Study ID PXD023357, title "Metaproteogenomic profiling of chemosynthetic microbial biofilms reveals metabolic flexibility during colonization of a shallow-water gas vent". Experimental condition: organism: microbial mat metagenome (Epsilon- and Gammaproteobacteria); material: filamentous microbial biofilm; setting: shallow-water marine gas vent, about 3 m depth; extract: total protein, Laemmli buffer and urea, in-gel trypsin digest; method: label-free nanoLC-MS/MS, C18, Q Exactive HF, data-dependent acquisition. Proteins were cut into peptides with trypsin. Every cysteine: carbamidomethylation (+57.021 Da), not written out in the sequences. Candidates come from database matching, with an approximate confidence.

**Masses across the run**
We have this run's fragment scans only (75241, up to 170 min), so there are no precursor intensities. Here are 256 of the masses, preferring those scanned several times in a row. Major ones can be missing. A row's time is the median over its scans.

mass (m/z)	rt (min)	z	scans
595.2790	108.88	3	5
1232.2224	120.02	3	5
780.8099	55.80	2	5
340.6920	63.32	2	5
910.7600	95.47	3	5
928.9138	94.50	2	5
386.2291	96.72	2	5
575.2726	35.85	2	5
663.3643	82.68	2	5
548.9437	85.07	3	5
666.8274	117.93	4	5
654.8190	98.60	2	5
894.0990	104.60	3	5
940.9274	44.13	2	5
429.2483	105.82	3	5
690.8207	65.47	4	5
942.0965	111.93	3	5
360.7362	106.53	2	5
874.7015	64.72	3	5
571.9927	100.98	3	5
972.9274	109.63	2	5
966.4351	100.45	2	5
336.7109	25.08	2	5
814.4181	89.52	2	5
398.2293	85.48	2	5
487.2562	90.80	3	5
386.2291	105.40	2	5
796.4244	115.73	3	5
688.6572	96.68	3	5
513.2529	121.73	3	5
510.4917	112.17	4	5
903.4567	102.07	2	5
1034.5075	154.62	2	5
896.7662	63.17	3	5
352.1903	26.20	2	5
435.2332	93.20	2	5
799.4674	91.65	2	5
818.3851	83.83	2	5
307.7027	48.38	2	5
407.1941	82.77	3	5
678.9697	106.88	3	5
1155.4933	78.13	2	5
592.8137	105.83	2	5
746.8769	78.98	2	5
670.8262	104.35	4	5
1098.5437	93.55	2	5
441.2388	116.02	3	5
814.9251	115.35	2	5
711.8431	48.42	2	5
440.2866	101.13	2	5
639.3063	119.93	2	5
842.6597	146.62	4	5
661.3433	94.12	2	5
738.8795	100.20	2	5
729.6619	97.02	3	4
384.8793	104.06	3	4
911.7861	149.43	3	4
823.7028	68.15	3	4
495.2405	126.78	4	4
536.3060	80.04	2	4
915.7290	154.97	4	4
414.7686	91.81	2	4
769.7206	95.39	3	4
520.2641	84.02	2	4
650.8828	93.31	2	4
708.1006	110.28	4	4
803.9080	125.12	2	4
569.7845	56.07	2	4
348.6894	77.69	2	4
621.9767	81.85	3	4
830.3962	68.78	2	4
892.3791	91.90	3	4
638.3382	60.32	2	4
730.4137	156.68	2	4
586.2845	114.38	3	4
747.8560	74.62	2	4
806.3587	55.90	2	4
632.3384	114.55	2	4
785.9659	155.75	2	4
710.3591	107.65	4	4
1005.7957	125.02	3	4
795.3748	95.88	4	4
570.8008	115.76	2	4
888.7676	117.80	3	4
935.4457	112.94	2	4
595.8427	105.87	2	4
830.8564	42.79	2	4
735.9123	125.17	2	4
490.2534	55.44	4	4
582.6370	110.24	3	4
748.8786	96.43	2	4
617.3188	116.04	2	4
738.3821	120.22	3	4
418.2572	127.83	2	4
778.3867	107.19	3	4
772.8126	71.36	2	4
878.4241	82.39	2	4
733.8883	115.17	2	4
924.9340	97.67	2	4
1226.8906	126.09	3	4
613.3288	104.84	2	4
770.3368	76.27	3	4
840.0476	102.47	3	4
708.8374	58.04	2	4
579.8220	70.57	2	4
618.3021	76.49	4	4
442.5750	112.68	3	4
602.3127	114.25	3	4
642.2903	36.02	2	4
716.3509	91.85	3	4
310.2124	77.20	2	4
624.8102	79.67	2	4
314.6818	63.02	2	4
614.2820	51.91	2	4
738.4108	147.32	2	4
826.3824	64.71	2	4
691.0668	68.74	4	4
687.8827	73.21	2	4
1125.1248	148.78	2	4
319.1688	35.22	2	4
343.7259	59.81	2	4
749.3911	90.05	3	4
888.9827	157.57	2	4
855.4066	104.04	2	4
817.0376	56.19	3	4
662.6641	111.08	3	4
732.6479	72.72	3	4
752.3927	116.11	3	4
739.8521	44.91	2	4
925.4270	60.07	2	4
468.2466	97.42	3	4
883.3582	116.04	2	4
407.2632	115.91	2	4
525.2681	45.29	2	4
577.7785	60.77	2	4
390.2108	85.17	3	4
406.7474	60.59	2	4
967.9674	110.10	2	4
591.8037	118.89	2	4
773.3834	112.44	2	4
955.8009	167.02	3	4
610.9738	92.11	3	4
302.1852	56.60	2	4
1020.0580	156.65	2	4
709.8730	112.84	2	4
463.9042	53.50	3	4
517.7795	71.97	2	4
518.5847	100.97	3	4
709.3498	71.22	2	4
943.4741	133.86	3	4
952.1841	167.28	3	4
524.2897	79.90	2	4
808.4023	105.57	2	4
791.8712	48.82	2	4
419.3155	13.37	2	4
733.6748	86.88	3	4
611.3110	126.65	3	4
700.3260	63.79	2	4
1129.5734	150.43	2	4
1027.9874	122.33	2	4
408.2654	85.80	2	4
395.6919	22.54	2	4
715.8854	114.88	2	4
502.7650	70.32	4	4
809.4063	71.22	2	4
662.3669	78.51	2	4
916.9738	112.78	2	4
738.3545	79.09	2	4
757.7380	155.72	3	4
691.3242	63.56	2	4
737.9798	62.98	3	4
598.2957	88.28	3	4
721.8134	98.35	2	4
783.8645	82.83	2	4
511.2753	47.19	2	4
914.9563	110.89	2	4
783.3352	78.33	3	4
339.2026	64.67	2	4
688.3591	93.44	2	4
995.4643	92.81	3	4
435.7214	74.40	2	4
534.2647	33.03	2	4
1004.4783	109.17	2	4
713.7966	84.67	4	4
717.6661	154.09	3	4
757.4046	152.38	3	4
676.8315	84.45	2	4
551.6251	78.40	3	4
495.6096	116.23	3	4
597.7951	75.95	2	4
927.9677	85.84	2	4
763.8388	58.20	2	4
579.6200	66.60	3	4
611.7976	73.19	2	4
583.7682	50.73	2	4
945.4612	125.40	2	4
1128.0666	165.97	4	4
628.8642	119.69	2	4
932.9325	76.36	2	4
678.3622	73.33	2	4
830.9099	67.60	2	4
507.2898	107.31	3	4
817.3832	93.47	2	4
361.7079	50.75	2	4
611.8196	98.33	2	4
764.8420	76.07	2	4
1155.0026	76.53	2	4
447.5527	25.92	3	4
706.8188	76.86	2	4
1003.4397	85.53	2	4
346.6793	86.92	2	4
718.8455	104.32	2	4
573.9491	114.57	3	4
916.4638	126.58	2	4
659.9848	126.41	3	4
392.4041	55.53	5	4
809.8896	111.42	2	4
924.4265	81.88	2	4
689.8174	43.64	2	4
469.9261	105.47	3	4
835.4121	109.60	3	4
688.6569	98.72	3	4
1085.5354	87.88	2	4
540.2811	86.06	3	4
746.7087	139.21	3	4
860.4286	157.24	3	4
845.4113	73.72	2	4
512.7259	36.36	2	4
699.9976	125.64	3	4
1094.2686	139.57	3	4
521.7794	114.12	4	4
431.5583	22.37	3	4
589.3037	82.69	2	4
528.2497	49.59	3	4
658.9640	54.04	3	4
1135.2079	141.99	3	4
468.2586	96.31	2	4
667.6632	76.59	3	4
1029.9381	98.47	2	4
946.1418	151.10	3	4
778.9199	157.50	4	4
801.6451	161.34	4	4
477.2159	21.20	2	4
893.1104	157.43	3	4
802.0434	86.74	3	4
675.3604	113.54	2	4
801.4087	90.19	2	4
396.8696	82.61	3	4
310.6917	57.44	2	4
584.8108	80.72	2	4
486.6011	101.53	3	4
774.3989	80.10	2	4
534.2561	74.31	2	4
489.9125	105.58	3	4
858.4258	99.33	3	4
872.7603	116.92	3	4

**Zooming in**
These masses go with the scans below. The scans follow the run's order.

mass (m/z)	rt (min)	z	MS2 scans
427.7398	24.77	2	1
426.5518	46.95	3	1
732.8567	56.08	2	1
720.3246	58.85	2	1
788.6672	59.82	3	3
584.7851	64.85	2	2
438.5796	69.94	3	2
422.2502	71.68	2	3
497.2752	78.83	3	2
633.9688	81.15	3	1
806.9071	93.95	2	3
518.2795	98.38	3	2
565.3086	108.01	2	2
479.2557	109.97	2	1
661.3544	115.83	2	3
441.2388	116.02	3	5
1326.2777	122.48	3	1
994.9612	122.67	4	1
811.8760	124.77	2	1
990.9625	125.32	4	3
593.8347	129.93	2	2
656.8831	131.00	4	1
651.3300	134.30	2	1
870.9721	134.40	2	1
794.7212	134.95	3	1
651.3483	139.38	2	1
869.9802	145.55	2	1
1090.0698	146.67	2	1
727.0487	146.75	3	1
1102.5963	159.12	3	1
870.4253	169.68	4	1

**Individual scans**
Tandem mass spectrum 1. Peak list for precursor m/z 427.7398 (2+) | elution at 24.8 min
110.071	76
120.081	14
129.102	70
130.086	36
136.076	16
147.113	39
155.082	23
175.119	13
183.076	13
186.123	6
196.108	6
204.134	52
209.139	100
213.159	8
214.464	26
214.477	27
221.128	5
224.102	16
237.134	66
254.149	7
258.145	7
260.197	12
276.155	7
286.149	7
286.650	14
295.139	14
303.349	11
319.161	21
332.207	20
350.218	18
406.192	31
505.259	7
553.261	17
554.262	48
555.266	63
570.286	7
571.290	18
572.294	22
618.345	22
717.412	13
Candidates, best first: no reliable match

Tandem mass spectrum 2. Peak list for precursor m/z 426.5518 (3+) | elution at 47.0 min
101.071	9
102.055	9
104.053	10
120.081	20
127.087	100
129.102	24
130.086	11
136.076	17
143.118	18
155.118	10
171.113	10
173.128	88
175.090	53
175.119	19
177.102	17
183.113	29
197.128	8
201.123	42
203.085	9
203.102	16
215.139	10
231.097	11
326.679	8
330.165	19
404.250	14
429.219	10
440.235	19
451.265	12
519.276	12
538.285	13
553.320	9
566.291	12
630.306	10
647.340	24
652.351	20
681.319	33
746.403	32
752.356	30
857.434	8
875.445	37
Candidates, best first:
* AMSLEVQDKEK 0.99
Peaks accounted for:
* 404.250 = y3
* 519.276 = y4
* 647.340 = y5
* 746.403 = y6
* 875.445 = y7
* 538.285 = y9^2
* 203.085 = b2
* 129.102 = y1-H2O
* 130.086 = y1-NH3
* 630.306 = y5-NH3
* 857.434 = y7-H2O
* 429.219 = y7-H2O^2
* 175.090 = a2
* 330.165 = internal SLE
* 101.071 = imm. Q
* 102.055 = imm. E
* 104.053 = imm. M

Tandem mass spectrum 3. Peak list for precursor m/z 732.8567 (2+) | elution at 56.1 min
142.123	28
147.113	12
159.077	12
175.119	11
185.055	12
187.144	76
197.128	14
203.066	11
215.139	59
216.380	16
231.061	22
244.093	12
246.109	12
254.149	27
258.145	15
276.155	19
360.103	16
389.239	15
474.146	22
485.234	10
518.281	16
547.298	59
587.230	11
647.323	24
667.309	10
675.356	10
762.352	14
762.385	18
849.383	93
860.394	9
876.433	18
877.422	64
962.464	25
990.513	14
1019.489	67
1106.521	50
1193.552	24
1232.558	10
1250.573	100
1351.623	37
Candidates, best first:
* ITGSSGLSDEEIEK 0.99
Peaks accounted for:
* 147.113 = y1
* 276.155 = y2
* 389.239 = y3
* 518.281 = y4
* 647.323 = y5
* 762.352 = y6
* 849.383 = y7
* 962.464 = y8
* 1019.489 = y9
* 1106.521 = y10
* 1193.552 = y11
* 1250.573 = y12
* 1351.623 = y13
* 215.139 = b2
* 258.145 = y2-H2O
* 1232.558 = y12-H2O
* 667.309 = y13-H2O^2
* 197.128 = b2-H2O
* 254.149 = b3-H2O
* 485.234 = b6-H2O
* 187.144 = a2
* 159.077 = internal TG
* 185.055 = internal SD-H2O
* 203.066 = internal SD
* 246.109 = internal TGS
Further peaks fit a co-eluting peptide: DDENINSQPFQR [z=2] - y1 175.119, b2 231.061, b3 360.103, b4 474.146, y4 547.298, b5 587.230, y5 675.356, y6 762.385, y7 876.433

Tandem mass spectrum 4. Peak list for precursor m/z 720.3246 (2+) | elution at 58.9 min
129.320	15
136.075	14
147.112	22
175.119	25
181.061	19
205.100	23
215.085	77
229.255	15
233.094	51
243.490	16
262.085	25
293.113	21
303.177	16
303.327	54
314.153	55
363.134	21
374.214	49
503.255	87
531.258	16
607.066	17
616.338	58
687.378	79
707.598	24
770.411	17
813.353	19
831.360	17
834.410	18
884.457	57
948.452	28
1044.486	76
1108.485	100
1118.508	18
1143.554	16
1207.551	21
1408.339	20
Candidates, best first:
* MTVCNM(+15.99)AIEAGAR 0.99
Peaks accounted for:
* 175.119 = y1
* 303.177 = y3
* 374.214 = y4
* 503.255 = y5
* 616.338 = y6
* 687.378 = y7
* 834.410 = y8
* 948.452 = y9
* 1108.485 = y10
* 1207.551 = y11
* 233.094 = b2
* 770.411 = y8-CH4SO
* 884.457 = y9-CH4SO
* 1044.486 = y10-CH4SO
* 1143.554 = y11-CH4SO
* 215.085 = b2-H2O
* 314.153 = b3-H2O
* 205.100 = a2
* 262.085 = internal NM(+15.99)

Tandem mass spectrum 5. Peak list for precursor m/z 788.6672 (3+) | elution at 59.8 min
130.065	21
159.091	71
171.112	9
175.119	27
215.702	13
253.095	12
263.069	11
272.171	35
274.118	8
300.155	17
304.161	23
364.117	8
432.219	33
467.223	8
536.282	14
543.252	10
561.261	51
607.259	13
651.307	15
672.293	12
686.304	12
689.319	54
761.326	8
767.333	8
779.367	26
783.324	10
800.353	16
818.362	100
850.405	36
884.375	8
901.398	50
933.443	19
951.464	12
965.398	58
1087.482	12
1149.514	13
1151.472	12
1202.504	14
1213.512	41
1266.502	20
Candidates, best first:
* IGEVHDGAATM(+15.99)DWM(+15.99)EQEQER 0.75
Peaks accounted for:
* 175.119 = y1
* 304.161 = y2
* 432.219 = y3
* 561.261 = y4
* 689.319 = y5
* 818.362 = y6
* 965.398 = y7
* 1151.472 = y8
* 1266.502 = y9
* 171.112 = b2
* 300.155 = b3
* 536.282 = b5
* 651.307 = b6
* 779.367 = b8
* 850.405 = b9
* 1213.512 = b12
* 607.259 = b12^2
* 543.252 = y4-H2O
* 672.293 = y5-NH3
* 800.353 = y6-H2O
* 901.398 = y7-CH4SO
* 1087.482 = y8-CH4SO
* 1202.504 = y9-CH4SO
* 933.443 = b10-H2O
* 467.223 = b10-H2O^2
* 1149.514 = b12-CH4SO
* 767.333 = precursor-CH4SO^3
* 253.095 = internal HD
* 263.069 = internal M(+15.99)D
* 364.117 = internal TM(+15.99)D
* 159.091 = imm. W

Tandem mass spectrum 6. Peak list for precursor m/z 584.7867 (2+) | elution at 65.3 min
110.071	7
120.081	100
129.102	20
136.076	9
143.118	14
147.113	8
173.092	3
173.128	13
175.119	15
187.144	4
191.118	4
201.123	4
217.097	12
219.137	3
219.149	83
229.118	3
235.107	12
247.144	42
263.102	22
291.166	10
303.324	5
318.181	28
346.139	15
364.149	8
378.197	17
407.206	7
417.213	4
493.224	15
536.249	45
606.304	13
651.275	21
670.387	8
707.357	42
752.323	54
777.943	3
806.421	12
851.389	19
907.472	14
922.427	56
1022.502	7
Candidates, best first:
* FVAVTN(+0.98)EMTR 0.99
Peaks accounted for:
* 175.119 = y1
* 407.206 = y3
* 536.249 = y4
* 651.275 = y5
* 752.323 = y6
* 851.389 = y7
* 922.427 = y8
* 247.144 = b2
* 318.181 = b3
* 219.149 = a2
* 173.128 = internal VT-CO
* 201.123 = internal VT
* 120.081 = imm. F

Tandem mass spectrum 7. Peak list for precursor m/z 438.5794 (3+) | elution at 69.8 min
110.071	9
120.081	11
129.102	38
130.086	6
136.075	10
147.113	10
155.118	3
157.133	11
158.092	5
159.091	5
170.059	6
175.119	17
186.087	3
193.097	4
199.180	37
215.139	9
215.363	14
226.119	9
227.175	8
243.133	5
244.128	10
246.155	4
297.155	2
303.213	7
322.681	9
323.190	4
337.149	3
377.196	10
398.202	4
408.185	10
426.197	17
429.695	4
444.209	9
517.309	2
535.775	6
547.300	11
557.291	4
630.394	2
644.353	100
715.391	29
Candidates, best first:
* LLEDKAPGIMAR 0.99
Peaks accounted for:
* 175.119 = y1
* 246.155 = y2
* 377.196 = y3
* 547.300 = y5
* 644.353 = y6
* 322.681 = y6^2
* 715.391 = y7
* 227.175 = b2
* 158.092 = y1-NH3
* 199.180 = a2
* 215.139 = internal LE-CO
* 226.119 = internal APG
* 243.133 = internal LE
* 244.128 = internal DK
* 444.209 = internal EDKA

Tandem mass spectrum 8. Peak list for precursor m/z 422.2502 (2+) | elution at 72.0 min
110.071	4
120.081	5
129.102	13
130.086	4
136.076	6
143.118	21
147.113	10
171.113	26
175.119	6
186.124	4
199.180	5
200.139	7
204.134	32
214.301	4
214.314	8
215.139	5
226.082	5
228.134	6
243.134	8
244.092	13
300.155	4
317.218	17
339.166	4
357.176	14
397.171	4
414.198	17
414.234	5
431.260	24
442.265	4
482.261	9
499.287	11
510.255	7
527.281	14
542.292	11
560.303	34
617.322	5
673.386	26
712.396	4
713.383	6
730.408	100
Candidates, best first:
* LGLENIGK 0.99
Peaks accounted for:
* 147.113 = y1
* 204.134 = y2
* 317.218 = y3
* 431.260 = y4
* 560.303 = y5
* 673.386 = y6
* 730.408 = y7
* 171.113 = b2
* 527.281 = b5
* 129.102 = y1-H2O
* 130.086 = y1-NH3
* 186.124 = y2-H2O
* 414.234 = y4-NH3
* 542.292 = y5-H2O
* 712.396 = y7-H2O
* 713.383 = y7-NH3
* 510.255 = b5-NH3
* 143.118 = a2
* 499.287 = a5
* 200.139 = internal NI-CO
* 215.139 = internal LE-CO
* 226.082 = internal EN-H2O
* 228.134 = internal NI
* 243.134 = internal LE
* 244.092 = internal EN
* 300.155 = internal GLE
* 339.166 = internal LEN-H2O
* 357.176 = internal LEN
* 414.198 = internal GLEN

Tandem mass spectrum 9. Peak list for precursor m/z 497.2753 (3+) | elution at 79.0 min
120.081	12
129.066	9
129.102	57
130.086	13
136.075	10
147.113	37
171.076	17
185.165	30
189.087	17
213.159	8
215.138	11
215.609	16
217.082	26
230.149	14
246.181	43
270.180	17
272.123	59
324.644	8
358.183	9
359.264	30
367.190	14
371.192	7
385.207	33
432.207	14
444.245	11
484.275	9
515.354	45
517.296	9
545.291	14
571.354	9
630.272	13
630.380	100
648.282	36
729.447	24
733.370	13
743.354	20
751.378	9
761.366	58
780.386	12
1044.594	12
Candidates, best first:
* TDTKSDLVDGVIVK 0.99
Peaks accounted for:
* 147.113 = y1
* 246.181 = y2
* 359.264 = y3
* 515.354 = y5
* 630.380 = y6
* 729.447 = y7
* 1044.594 = y10
* 217.082 = b2
* 648.282 = b6
* 324.644 = b6^2
* 761.366 = b7
* 129.102 = y1-H2O
* 130.086 = y1-NH3
* 630.272 = b6-H2O
* 743.354 = b7-H2O
* 189.087 = a2
* 733.370 = a7
* 185.165 = internal LV-CO
* 213.159 = internal LV
* 230.149 = internal TK
* 270.180 = internal GVI
* 272.123 = internal VDG
* 371.192 = internal VDGV
* 385.207 = internal LVDG
* 432.207 = internal DTKS
* 444.245 = internal KSDL

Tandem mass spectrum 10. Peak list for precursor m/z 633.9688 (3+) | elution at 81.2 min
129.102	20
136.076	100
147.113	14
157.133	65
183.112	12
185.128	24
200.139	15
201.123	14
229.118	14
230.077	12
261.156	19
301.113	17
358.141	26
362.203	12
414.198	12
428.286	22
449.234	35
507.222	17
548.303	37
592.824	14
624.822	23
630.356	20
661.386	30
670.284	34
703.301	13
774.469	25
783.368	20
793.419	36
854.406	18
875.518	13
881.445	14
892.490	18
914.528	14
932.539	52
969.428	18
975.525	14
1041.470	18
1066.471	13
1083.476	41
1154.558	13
Candidates, best first: not identified

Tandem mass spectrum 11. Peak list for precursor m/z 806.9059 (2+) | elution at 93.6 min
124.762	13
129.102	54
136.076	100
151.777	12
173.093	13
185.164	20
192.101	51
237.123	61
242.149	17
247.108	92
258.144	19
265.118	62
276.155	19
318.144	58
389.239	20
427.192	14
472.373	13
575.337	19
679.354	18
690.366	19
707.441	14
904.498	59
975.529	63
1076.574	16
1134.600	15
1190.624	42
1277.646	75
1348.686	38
Candidates, best first:
* YTASGGTATLDSVIEK 0.99
Peaks accounted for:
* 276.155 = y2
* 389.239 = y3
* 575.337 = y5
* 690.366 = y6
* 904.498 = y8
* 975.529 = y9
* 1076.574 = y10
* 1190.624 = y12
* 1277.646 = y13
* 1348.686 = y14
* 265.118 = b2
* 129.102 = y1-H2O
* 258.144 = y2-H2O
* 247.108 = b2-H2O
* 318.144 = b3-H2O
* 237.123 = a2
* 173.093 = internal TA
* 136.076 = imm. Y

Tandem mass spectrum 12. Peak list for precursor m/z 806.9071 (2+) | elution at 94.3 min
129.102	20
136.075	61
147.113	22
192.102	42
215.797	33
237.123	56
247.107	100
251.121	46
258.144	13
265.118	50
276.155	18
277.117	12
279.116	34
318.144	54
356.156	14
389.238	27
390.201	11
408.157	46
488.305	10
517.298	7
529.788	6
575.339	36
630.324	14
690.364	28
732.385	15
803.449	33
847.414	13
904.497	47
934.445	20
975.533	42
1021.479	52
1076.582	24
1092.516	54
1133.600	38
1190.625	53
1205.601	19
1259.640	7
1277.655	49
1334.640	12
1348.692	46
The same precursor as scan 11. The peaks in common include that scan's y5, y6, y8, y9, y10, y12, y13 and y14.
Candidates, best first:
* YTASGGTATLDSVIEK 0.99
Peaks accounted for:
* 147.113 = y1
* 276.155 = y2
* 389.238 = y3
* 488.305 = y4
* 575.339 = y5
* 690.364 = y6
* 803.449 = y7
* 904.497 = y8
* 975.533 = y9
* 1076.582 = y10
* 1133.600 = y11
* 1190.625 = y12
* 1277.655 = y13
* 1348.692 = y14
* 265.118 = b2
* 129.102 = y1-H2O
* 258.144 = y2-H2O
* 529.788 = y10-H2O^2
* 1259.640 = y13-H2O
* 630.324 = y13-H2O^2
* 247.107 = b2-H2O
* 318.144 = b3-H2O
* 237.123 = a2
* 136.075 = imm. Y

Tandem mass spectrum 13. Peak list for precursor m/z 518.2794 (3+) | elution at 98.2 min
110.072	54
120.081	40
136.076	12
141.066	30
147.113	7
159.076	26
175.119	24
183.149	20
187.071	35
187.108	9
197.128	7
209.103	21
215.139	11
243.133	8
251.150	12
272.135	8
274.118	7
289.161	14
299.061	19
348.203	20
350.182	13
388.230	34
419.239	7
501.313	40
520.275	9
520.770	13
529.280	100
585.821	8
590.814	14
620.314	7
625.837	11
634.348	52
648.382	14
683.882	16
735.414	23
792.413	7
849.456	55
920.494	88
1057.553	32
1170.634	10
Candidates, best first:
* ADVPLHANSFLVNR 0.99
Peaks accounted for:
* 175.119 = y1
* 289.161 = y2
* 388.230 = y3
* 501.313 = y4
* 648.382 = y5
* 735.414 = y6
* 849.456 = y7
* 920.494 = y8
* 1057.553 = y9
* 529.280 = y9^2
* 1170.634 = y10
* 585.821 = y10^2
* 634.348 = y11^2
* 683.882 = y12^2
* 187.071 = b2
* 272.135 = y2-NH3
* 520.275 = y9-H2O^2
* 520.770 = y9-NH3^2
* 625.837 = y11-NH3^2
* 159.076 = a2
* 197.128 = internal VP
* 209.103 = internal HA
* 251.150 = internal LH
* 348.203 = internal PLH
* 419.239 = internal PLHA
* 620.314 = internal PLHANS
* 110.072 = imm. H
* 120.081 = imm. F

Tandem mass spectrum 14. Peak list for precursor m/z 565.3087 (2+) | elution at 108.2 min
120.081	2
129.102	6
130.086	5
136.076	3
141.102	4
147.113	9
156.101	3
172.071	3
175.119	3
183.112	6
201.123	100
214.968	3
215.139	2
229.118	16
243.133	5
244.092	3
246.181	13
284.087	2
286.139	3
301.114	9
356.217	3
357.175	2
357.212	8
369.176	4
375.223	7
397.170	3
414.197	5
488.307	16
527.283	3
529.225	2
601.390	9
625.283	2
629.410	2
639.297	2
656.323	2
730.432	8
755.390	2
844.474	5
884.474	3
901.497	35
Candidates, best first:
* DLGNEILEVK 0.99
Peaks accounted for:
* 147.113 = y1
* 246.181 = y2
* 375.223 = y3
* 488.307 = y4
* 601.390 = y5
* 730.432 = y6
* 844.474 = y7
* 901.497 = y8
* 229.118 = b2
* 286.139 = b3
* 529.225 = b5
* 755.390 = b7
* 129.102 = y1-H2O
* 130.086 = y1-NH3
* 357.212 = y3-H2O
* 884.474 = y8-NH3
* 625.283 = b6-NH3
* 201.123 = a2
* 172.071 = internal GN
* 215.139 = internal EI-CO
* 243.133 = internal EI
* 244.092 = internal NE
* 301.114 = internal GNE
* 356.217 = internal EIL
* 357.175 = internal NEI
* 414.197 = internal LGNE

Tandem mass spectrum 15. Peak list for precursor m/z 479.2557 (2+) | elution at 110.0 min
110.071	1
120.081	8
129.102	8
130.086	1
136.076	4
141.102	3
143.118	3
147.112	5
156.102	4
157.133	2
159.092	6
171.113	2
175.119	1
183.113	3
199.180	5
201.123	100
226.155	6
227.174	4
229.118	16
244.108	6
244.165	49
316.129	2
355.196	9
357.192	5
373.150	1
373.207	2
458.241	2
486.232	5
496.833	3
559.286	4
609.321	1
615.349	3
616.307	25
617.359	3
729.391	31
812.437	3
Candidates, best first:
* EVLGWEPK 0.95
Peaks accounted for:
* 147.112 = y1
* 244.165 = y2
* 373.207 = y3
* 559.286 = y4
* 616.307 = y5
* 729.391 = y6
* 229.118 = b2
* 129.102 = y1-H2O
* 130.086 = y1-NH3
* 226.155 = y2-H2O
* 355.196 = y3-H2O
* 201.123 = a2
* 143.118 = internal LG-CO
* 171.113 = internal LG
* 244.108 = internal GW
* 316.129 = internal WE
* 357.192 = internal LGW
* 373.150 = internal GWE
* 486.232 = internal LGWE
* 159.092 = imm. W

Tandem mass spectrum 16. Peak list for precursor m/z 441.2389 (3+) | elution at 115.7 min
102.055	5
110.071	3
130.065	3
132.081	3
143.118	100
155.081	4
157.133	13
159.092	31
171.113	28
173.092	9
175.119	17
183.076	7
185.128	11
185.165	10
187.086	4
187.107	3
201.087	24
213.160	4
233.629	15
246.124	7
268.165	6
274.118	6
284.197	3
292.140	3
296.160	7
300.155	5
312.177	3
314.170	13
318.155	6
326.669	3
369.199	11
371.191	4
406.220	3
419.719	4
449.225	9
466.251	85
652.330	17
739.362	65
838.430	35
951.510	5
Candidates, best first:
* GLEAIVSWPGHR 0.99
Peaks accounted for:
* 175.119 = y1
* 312.177 = y2
* 369.199 = y3
* 466.251 = y4
* 233.629 = y4^2
* 652.330 = y5
* 326.669 = y5^2
* 739.362 = y6
* 838.430 = y7
* 419.719 = y7^2
* 951.510 = y8
* 171.113 = b2
* 300.155 = b3
* 371.191 = b4
* 449.225 = y4-NH3
* 318.155 = y5-NH3^2
* 143.118 = a2
* 155.081 = internal PG
* 157.133 = internal AI-CO
* 173.092 = internal EA-CO
* 183.076 = internal EA-H2O
* 185.128 = internal AI
* 185.165 = internal IV-CO
* 187.107 = internal VS
* 201.087 = internal EA
* 213.160 = internal IV
* 246.124 = internal SW-CO
* 274.118 = internal SW
* 284.197 = internal AIV
* 292.140 = internal PGH
* 296.160 = internal LEA-H2O
* 314.170 = internal LEA
* 102.055 = imm. E
* 110.071 = imm. H
* 159.092 = imm. W

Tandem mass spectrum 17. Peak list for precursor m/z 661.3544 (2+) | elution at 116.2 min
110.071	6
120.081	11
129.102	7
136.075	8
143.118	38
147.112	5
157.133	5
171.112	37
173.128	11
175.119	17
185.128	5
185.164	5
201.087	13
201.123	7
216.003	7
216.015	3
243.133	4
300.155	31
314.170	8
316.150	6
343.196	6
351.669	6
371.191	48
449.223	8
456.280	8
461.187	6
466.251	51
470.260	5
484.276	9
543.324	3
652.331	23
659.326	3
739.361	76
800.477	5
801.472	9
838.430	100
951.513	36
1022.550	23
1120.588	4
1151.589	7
Same neutral mass as scan 16, at another charge. Recurring here: scan 16's b3, b4, y1, y4, y5, y6, y7 and y8.
Candidates, best first:
* GLEAIVSWPGHR 0.99
Peaks accounted for:
* 175.119 = y1
* 466.251 = y4
* 652.331 = y5
* 739.361 = y6
* 838.430 = y7
* 951.513 = y8
* 1022.550 = y9
* 1151.589 = y10
* 171.112 = b2
* 300.155 = b3
* 371.191 = b4
* 484.276 = b5
* 449.223 = y4-NH3
* 143.118 = a2
* 343.196 = a4
* 456.280 = a5
* 157.133 = internal AI-CO
* 185.128 = internal AI
* 201.087 = internal EA
* 243.133 = internal LE
* 314.170 = internal LEA
* 110.071 = imm. H

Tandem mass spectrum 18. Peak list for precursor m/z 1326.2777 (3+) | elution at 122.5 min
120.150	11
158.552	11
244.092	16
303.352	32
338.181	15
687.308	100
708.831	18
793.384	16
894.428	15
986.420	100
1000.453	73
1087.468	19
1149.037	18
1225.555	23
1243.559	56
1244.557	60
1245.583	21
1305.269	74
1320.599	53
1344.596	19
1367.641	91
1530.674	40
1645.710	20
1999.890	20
Candidates, best first:
* NELGIEHTTTM(+15.99)PPENPSLPKEDWGSLTPSDYGEYR 0.90
Peaks accounted for:
* 338.181 = y2
* 687.308 = y5
* 986.420 = y8
* 1087.468 = y9
* 1344.596 = y12
* 1530.674 = y13
* 1645.710 = y14
* 1999.890 = y17
* 1000.453 = y17^2
* 1149.037 = y20^2
* 1367.641 = y24^2
* 244.092 = b2
* 793.384 = b7
* 894.428 = b8
* 1243.559 = b11
* 1225.555 = b11-H2O
* 1320.599 = precursor-NH3^3
* 1244.557 = b11 M+1

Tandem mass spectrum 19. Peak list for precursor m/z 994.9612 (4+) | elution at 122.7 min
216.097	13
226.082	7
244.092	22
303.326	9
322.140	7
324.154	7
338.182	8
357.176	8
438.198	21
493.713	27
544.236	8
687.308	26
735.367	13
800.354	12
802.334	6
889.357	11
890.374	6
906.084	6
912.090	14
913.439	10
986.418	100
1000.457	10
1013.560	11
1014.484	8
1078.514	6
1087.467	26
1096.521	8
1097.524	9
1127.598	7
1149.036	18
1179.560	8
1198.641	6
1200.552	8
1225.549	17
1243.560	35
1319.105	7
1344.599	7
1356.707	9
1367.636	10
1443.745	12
Same neutral mass as scan 18, in a different charge state and at about the same time. Shared peaks include scan 18's y2, y5, y8, y9, y12, y17^2, y20^2 and y24^2.
Candidates, best first:
* NELGIEHTTTM(+15.99)PPENPSLPKEDWGSLTPSDYGEYR 0.90
Peaks accounted for:
* 338.182 = y2
* 687.308 = y5
* 802.334 = y6
* 986.418 = y8
* 493.713 = y8^2
* 1087.467 = y9
* 544.236 = y9^2
* 1200.552 = y10
* 1344.599 = y12
* 1000.457 = y17^2
* 1149.036 = y20^2
* 1319.105 = y23^2
* 1367.636 = y24^2
* 912.090 = y24^3
* 244.092 = b2
* 357.176 = b3
* 1096.521 = b10
* 1243.560 = b11
* 226.082 = b2-H2O
* 1078.514 = b10-H2O
* 1179.560 = b11-CH4SO
* 1225.549 = b11-H2O
* 216.097 = a2
* 324.154 = internal PPE
* 438.198 = internal PPEN
* 1097.524 = b10 M+1

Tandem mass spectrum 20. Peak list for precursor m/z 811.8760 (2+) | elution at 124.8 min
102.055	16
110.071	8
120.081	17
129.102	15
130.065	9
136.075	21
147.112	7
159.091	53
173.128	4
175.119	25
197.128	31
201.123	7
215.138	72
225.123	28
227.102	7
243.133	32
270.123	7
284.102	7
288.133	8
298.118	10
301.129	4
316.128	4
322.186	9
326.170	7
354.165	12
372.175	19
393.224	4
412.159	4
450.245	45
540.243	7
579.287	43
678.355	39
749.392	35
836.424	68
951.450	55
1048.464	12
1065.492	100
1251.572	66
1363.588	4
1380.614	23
Candidates, best first:
* ELEWNDSAVEGAFR 0.99
Peaks accounted for:
* 175.119 = y1
* 322.186 = y2
* 393.224 = y3
* 450.245 = y4
* 579.287 = y5
* 678.355 = y6
* 749.392 = y7
* 836.424 = y8
* 951.450 = y9
* 1065.492 = y10
* 1251.572 = y11
* 1380.614 = y12
* 243.133 = b2
* 372.175 = b3
* 1048.464 = y10-NH3
* 1363.588 = y12-NH3
* 225.123 = b2-H2O
* 354.165 = b3-H2O
* 540.243 = b4-H2O
* 102.055 = a1
* 215.138 = a2
* 288.133 = internal EW-CO
* 298.118 = internal EW-H2O
* 301.129 = internal WN
* 316.128 = internal EW
* 120.081 = imm. F
* 159.091 = imm. W

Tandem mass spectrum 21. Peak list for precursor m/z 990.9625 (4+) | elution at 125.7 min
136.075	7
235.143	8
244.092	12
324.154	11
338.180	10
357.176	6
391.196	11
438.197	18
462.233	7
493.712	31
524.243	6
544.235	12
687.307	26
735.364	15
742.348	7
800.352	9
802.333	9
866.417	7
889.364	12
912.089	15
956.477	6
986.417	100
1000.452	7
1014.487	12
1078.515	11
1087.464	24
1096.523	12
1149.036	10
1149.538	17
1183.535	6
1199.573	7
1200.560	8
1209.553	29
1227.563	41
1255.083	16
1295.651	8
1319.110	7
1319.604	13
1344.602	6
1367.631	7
Compared with scan 18, this peptide measures about 15.99 Da lighter. Recurring here: scan 18's y2, y5, y8, y9, y12, y17^2, y20^2 and y24^2. Moved by the same mass: that scan's b11 to 1227.563.
Candidates, best first:
* NELGIEHTTTMPPENPSLPKEDWGSLTPSDYGEYR 0.90
Peaks accounted for:
* 338.180 = y2
* 524.243 = y4
* 687.307 = y5
* 802.333 = y6
* 889.364 = y7
* 986.417 = y8
* 493.712 = y8^2
* 1087.464 = y9
* 544.235 = y9^2
* 1344.602 = y12
* 1000.452 = y17^2
* 1149.036 = y20^2
* 1319.110 = y23^2
* 1367.631 = y24^2
* 912.089 = y24^3
* 244.092 = b2
* 357.176 = b3
* 1096.523 = b10
* 1227.563 = b11
* 1078.515 = b10-H2O
* 1209.553 = b11-H2O
* 1199.573 = a11
* 324.154 = internal PPE
* 438.197 = internal PPEN
* 136.075 = imm. Y
* 1149.538 = y20^2 M+1
* 1319.604 = y23^2 M+1

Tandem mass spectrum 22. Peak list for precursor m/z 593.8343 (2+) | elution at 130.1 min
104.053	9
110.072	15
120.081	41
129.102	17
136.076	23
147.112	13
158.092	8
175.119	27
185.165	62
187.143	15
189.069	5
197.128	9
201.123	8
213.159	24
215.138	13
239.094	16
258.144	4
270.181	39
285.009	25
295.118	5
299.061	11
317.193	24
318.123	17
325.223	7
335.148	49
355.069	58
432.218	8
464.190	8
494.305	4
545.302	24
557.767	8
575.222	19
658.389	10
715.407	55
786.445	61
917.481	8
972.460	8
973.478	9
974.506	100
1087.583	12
Candidates, best first:
* VLGMAGILDAAR 0.99
Peaks accounted for:
* 175.119 = y1
* 317.193 = y3
* 432.218 = y4
* 545.302 = y5
* 658.389 = y6
* 715.407 = y7
* 786.445 = y8
* 917.481 = y9
* 974.506 = y10
* 1087.583 = y11
* 213.159 = b2
* 270.181 = b3
* 158.092 = y1-NH3
* 185.165 = a2
* 189.069 = internal GM
* 104.053 = imm. M

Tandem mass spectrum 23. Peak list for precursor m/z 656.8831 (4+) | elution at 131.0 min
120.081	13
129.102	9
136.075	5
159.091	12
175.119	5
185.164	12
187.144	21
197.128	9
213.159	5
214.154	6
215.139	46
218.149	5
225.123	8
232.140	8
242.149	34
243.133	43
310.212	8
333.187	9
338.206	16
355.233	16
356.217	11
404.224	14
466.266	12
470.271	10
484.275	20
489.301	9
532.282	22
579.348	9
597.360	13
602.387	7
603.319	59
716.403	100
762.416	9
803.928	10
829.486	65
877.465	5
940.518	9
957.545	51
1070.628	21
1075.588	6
Candidates, best first:
* VIEAIKNGQITKPVIAWCIGTIAK with an M+1 precursor 0.60
Peaks accounted for:
* 218.149 = y2
* 489.301 = y5
* 602.387 = y6
* 762.416 = y7
* 213.159 = b2
* 129.102 = y1-H2O
* 185.164 = a2
* 159.091 = imm. W

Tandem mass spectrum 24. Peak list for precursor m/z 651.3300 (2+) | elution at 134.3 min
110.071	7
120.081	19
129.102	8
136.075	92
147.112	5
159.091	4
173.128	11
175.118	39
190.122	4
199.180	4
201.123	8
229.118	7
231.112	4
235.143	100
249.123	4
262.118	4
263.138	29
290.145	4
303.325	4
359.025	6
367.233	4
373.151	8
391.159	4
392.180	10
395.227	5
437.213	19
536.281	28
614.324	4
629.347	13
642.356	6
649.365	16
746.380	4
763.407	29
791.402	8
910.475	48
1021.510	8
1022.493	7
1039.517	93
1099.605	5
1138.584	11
Candidates, best first:
* YVEFNLVFDR 0.99
Peaks accounted for:
* 175.118 = y1
* 290.145 = y2
* 437.213 = y3
* 536.281 = y4
* 649.365 = y5
* 763.407 = y6
* 910.475 = y7
* 1039.517 = y8
* 1138.584 = y9
* 263.138 = b2
* 392.180 = b3
* 746.380 = y6-NH3
* 1021.510 = y8-H2O
* 1022.493 = y8-NH3
* 235.143 = a2
* 201.123 = internal VE-CO
* 229.118 = internal VE
* 262.118 = internal FN
* 373.151 = internal EFN-H2O
* 391.159 = internal EFN
* 120.081 = imm. F
* 136.075 = imm. Y

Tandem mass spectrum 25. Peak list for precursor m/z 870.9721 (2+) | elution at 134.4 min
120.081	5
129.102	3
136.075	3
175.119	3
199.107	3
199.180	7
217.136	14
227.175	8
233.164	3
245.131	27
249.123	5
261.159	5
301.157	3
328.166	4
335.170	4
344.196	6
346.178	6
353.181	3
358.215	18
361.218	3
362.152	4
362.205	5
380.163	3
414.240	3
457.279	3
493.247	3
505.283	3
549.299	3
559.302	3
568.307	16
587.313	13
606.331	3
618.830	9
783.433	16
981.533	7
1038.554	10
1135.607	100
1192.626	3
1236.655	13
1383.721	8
Candidates, best first:
* MLLFTPGPTPVPESVR 0.99
Peaks accounted for:
* 175.119 = y1
* 361.218 = y3
* 587.313 = y5
* 783.433 = y7
* 981.533 = y9
* 1038.554 = y10
* 1135.607 = y11
* 568.307 = y11^2
* 1236.655 = y12
* 618.830 = y12^2
* 1383.721 = y13
* 245.131 = b2
* 358.215 = b3
* 505.283 = b4
* 606.331 = b5
* 344.196 = y3-NH3
* 559.302 = y11-H2O^2
* 217.136 = a2
* 199.107 = internal TP
* 199.180 = internal LL-CO
* 227.175 = internal LL
* 233.164 = internal LF-CO
* 249.123 = internal FT
* 261.159 = internal LF
* 353.181 = internal TPGP
* 362.205 = internal LFT
* 549.299 = internal PGPTPV
* 120.081 = imm. F

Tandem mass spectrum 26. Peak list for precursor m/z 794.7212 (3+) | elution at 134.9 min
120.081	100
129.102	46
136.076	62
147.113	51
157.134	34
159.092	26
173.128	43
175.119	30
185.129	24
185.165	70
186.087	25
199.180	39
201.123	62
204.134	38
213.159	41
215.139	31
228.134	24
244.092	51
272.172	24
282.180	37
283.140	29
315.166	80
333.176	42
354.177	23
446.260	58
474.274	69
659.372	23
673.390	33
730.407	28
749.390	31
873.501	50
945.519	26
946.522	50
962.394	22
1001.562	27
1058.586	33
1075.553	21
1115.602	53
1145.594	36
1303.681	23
Candidates, best first:
* AGDVEEMTFVSTGGGASLNLIEGK 0.60
* AGDVEEMTFVSTGGGASLNLLEGK 0.25
Peaks accounted for (top candidate):
* 147.113 = y1
* 204.134 = y2
* 333.176 = y3
* 446.260 = y4
* 673.390 = y6
* 873.501 = y8
* 1001.562 = y10
* 1058.586 = y11
* 1115.602 = y12
* 1303.681 = y14
* 244.092 = b3
* 129.102 = y1-H2O
* 315.166 = y3-H2O
* 962.394 = b9-H2O
* 173.128 = internal SL-CO
* 186.087 = internal GGA
* 201.123 = internal SL
* 228.134 = internal LN
* 120.081 = imm. F

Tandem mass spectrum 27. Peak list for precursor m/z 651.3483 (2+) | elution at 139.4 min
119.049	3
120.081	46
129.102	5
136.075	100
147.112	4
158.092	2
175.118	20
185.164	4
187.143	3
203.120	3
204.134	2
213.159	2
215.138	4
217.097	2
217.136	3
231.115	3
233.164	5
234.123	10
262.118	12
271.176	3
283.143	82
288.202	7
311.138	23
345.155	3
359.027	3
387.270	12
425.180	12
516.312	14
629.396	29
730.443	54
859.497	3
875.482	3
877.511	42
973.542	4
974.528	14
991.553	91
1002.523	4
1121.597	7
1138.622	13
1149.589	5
Candidates, best first:
* YFNFTLEVIR 0.99
Peaks accounted for:
* 175.118 = y1
* 288.202 = y2
* 387.270 = y3
* 516.312 = y4
* 629.396 = y5
* 730.443 = y6
* 877.511 = y7
* 991.553 = y8
* 1138.622 = y9
* 311.138 = b2
* 425.180 = b3
* 158.092 = y1-NH3
* 271.176 = y2-NH3
* 859.497 = y7-H2O
* 973.542 = y8-H2O
* 974.528 = y8-NH3
* 1121.597 = y9-NH3
* 283.143 = a2
* 185.164 = internal VI-CO
* 187.143 = internal TL-CO
* 213.159 = internal VI
* 215.138 = internal TL
* 234.123 = internal FN-CO
* 262.118 = internal FN
* 120.081 = imm. F
* 136.075 = imm. Y

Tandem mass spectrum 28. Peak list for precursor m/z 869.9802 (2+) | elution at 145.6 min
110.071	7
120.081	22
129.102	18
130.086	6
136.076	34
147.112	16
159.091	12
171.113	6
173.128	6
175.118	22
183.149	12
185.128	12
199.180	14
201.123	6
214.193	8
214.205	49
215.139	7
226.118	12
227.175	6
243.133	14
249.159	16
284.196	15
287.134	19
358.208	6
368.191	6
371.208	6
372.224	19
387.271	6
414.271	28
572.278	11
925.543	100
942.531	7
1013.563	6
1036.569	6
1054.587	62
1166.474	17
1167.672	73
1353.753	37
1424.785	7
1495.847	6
Candidates, best first:
* VGSAAWLEPNLVDVLR 0.99
Peaks accounted for:
* 175.118 = y1
* 387.271 = y3
* 925.543 = y8
* 1054.587 = y9
* 1167.672 = y10
* 1353.753 = y11
* 1424.785 = y12
* 572.278 = b6
* 1036.569 = y9-H2O
* 226.118 = b3-H2O
* 368.191 = b5-H2O
* 129.102 = a2
* 215.139 = internal LE-CO
* 243.133 = internal LE
* 287.134 = internal GSAA
* 371.208 = internal AWL
* 159.091 = imm. W

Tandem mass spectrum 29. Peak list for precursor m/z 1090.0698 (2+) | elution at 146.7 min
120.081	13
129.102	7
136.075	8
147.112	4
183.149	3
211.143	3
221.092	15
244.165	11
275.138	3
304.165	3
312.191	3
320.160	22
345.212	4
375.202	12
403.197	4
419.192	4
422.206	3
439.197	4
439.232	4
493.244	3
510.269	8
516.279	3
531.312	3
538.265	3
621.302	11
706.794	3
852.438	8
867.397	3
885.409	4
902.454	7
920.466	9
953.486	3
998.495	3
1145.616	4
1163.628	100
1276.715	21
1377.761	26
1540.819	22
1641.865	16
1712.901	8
Candidates, best first:
* YGVFATYTLPLTSSFSVTPK 0.95
* YGVFATYTLPLSSSFSITPK 0.05
Peaks accounted for (top candidate):
* 147.112 = y1
* 244.165 = y2
* 345.212 = y3
* 531.312 = y5
* 852.438 = y8
* 953.486 = y9
* 1163.628 = y11
* 1276.715 = y12
* 1377.761 = y13
* 1540.819 = y14
* 1641.865 = y15
* 1712.901 = y16
* 221.092 = b2
* 320.160 = b3
* 538.265 = b5
* 129.102 = y1-H2O
* 1145.616 = y11-H2O
* 621.302 = b6-H2O
* 885.409 = b8-H2O
* 998.495 = b9-H2O
* 510.269 = a5
* 183.149 = internal LP-CO
* 211.143 = internal LP
* 304.165 = internal GVF
* 312.191 = internal TLP
* 375.202 = internal GVFA
* 120.081 = imm. F
* 136.075 = imm. Y

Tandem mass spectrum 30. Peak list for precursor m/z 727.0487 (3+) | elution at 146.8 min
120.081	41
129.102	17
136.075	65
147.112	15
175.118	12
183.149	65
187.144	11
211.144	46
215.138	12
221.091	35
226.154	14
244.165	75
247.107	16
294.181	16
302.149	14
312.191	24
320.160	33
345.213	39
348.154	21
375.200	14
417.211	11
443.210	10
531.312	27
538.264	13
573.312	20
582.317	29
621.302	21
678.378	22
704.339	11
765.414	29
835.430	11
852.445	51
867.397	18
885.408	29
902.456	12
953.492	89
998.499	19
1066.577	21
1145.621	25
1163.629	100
Same neutral mass as scan 29, in a different charge state and at about the same time. Recurring here: scan 29's b5, y1, y2, y3, y5, y8, y9 and y11.
Candidates, best first:
* YGVFATYTLPLTSSFSVTPK 0.99
Peaks accounted for:
* 147.112 = y1
* 244.165 = y2
* 345.213 = y3
* 531.312 = y5
* 678.378 = y6
* 765.414 = y7
* 852.445 = y8
* 953.492 = y9
* 1066.577 = y10
* 1163.629 = y11
* 582.317 = y11^2
* 221.091 = b2
* 320.160 = b3
* 538.264 = b5
* 129.102 = y1-H2O
* 226.154 = y2-H2O
* 1145.621 = y11-H2O
* 573.312 = y11-H2O^2
* 302.149 = b3-H2O
* 621.302 = b6-H2O
* 885.408 = b8-H2O
* 998.499 = b9-H2O
* 183.149 = internal LP-CO
* 187.144 = internal TL-CO
* 211.144 = internal LP
* 215.138 = internal TL
* 294.181 = internal TLP-H2O
* 312.191 = internal TLP
* 375.200 = internal GVFA
* 120.081 = imm. F
* 136.075 = imm. Y

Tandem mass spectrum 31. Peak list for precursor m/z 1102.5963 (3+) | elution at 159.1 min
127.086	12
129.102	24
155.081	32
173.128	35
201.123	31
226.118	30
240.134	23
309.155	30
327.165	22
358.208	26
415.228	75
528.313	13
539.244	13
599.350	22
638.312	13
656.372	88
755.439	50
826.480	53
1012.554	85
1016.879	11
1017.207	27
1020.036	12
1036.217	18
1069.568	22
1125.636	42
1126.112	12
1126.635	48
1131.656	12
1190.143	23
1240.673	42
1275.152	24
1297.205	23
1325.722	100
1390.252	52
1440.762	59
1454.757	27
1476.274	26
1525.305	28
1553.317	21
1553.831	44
Candidates, best first: unassigned

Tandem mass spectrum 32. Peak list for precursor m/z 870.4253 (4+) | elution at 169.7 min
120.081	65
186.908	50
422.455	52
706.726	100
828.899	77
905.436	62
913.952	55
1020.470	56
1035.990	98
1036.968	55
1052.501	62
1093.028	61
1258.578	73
Candidates, best first:
* VANITDYGAFIEIEDGIEGLVHTSELDWTNR with an M+1 precursor 0.60
Peaks accounted for:
* 1020.470 = y8
* 1258.578 = y10
* 828.899 = y14^2
* 913.952 = y16^2
* 1035.990 = y18^2
* 905.436 = b9
* 1052.501 = b10
* 120.081 = imm. F

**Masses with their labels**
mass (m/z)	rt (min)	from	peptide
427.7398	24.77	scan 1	unlabelled
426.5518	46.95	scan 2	AMSLEVQDKEK
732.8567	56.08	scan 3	ITGSSGLSDEEIEK
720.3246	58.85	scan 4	MTVCNM(+15.99)AIEAGAR
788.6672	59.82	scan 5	IGEVHDGAATM(+15.99)DWM(+15.99)EQEQER (uncertain)
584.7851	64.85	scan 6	FVAVTN(+0.98)EMTR
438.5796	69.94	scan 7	LLEDKAPGIMAR
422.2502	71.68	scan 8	LGLENIGK
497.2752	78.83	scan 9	TDTKSDLVDGVIVK
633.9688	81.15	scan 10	unlabelled
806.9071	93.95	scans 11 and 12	YTASGGTATLDSVIEK
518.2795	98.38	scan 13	ADVPLHANSFLVNR
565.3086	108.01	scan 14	DLGNEILEVK
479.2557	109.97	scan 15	EVLGWEPK
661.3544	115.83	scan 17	GLEAIVSWPGHR
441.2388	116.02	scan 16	GLEAIVSWPGHR
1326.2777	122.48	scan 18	NELGIEHTTTM(+15.99)PPENPSLPKEDWGSLTPSDYGEYR
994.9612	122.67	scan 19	NELGIEHTTTM(+15.99)PPENPSLPKEDWGSLTPSDYGEYR
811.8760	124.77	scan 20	ELEWNDSAVEGAFR
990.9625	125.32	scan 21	NELGIEHTTTMPPENPSLPKEDWGSLTPSDYGEYR
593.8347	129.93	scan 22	VLGMAGILDAAR
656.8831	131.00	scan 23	VIEAIKNGQITKPVIAWCIGTIAK with an M+1 precursor (uncertain)
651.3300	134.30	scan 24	YVEFNLVFDR
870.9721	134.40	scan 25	MLLFTPGPTPVPESVR
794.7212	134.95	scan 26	AGDVEEMTFVSTGGGASLNLIEGK (I or L uncertain)
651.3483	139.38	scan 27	YFNFTLEVIR
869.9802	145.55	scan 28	VGSAAWLEPNLVDVLR
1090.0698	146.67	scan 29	YGVFATYTLPLTSSFSVTPK
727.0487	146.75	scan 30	YGVFATYTLPLTSSFSVTPK
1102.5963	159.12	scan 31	unlabelled
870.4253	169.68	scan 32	VANITDYGAFIEIEDGIEGLVHTSELDWTNR with an M+1 precursor (uncertain)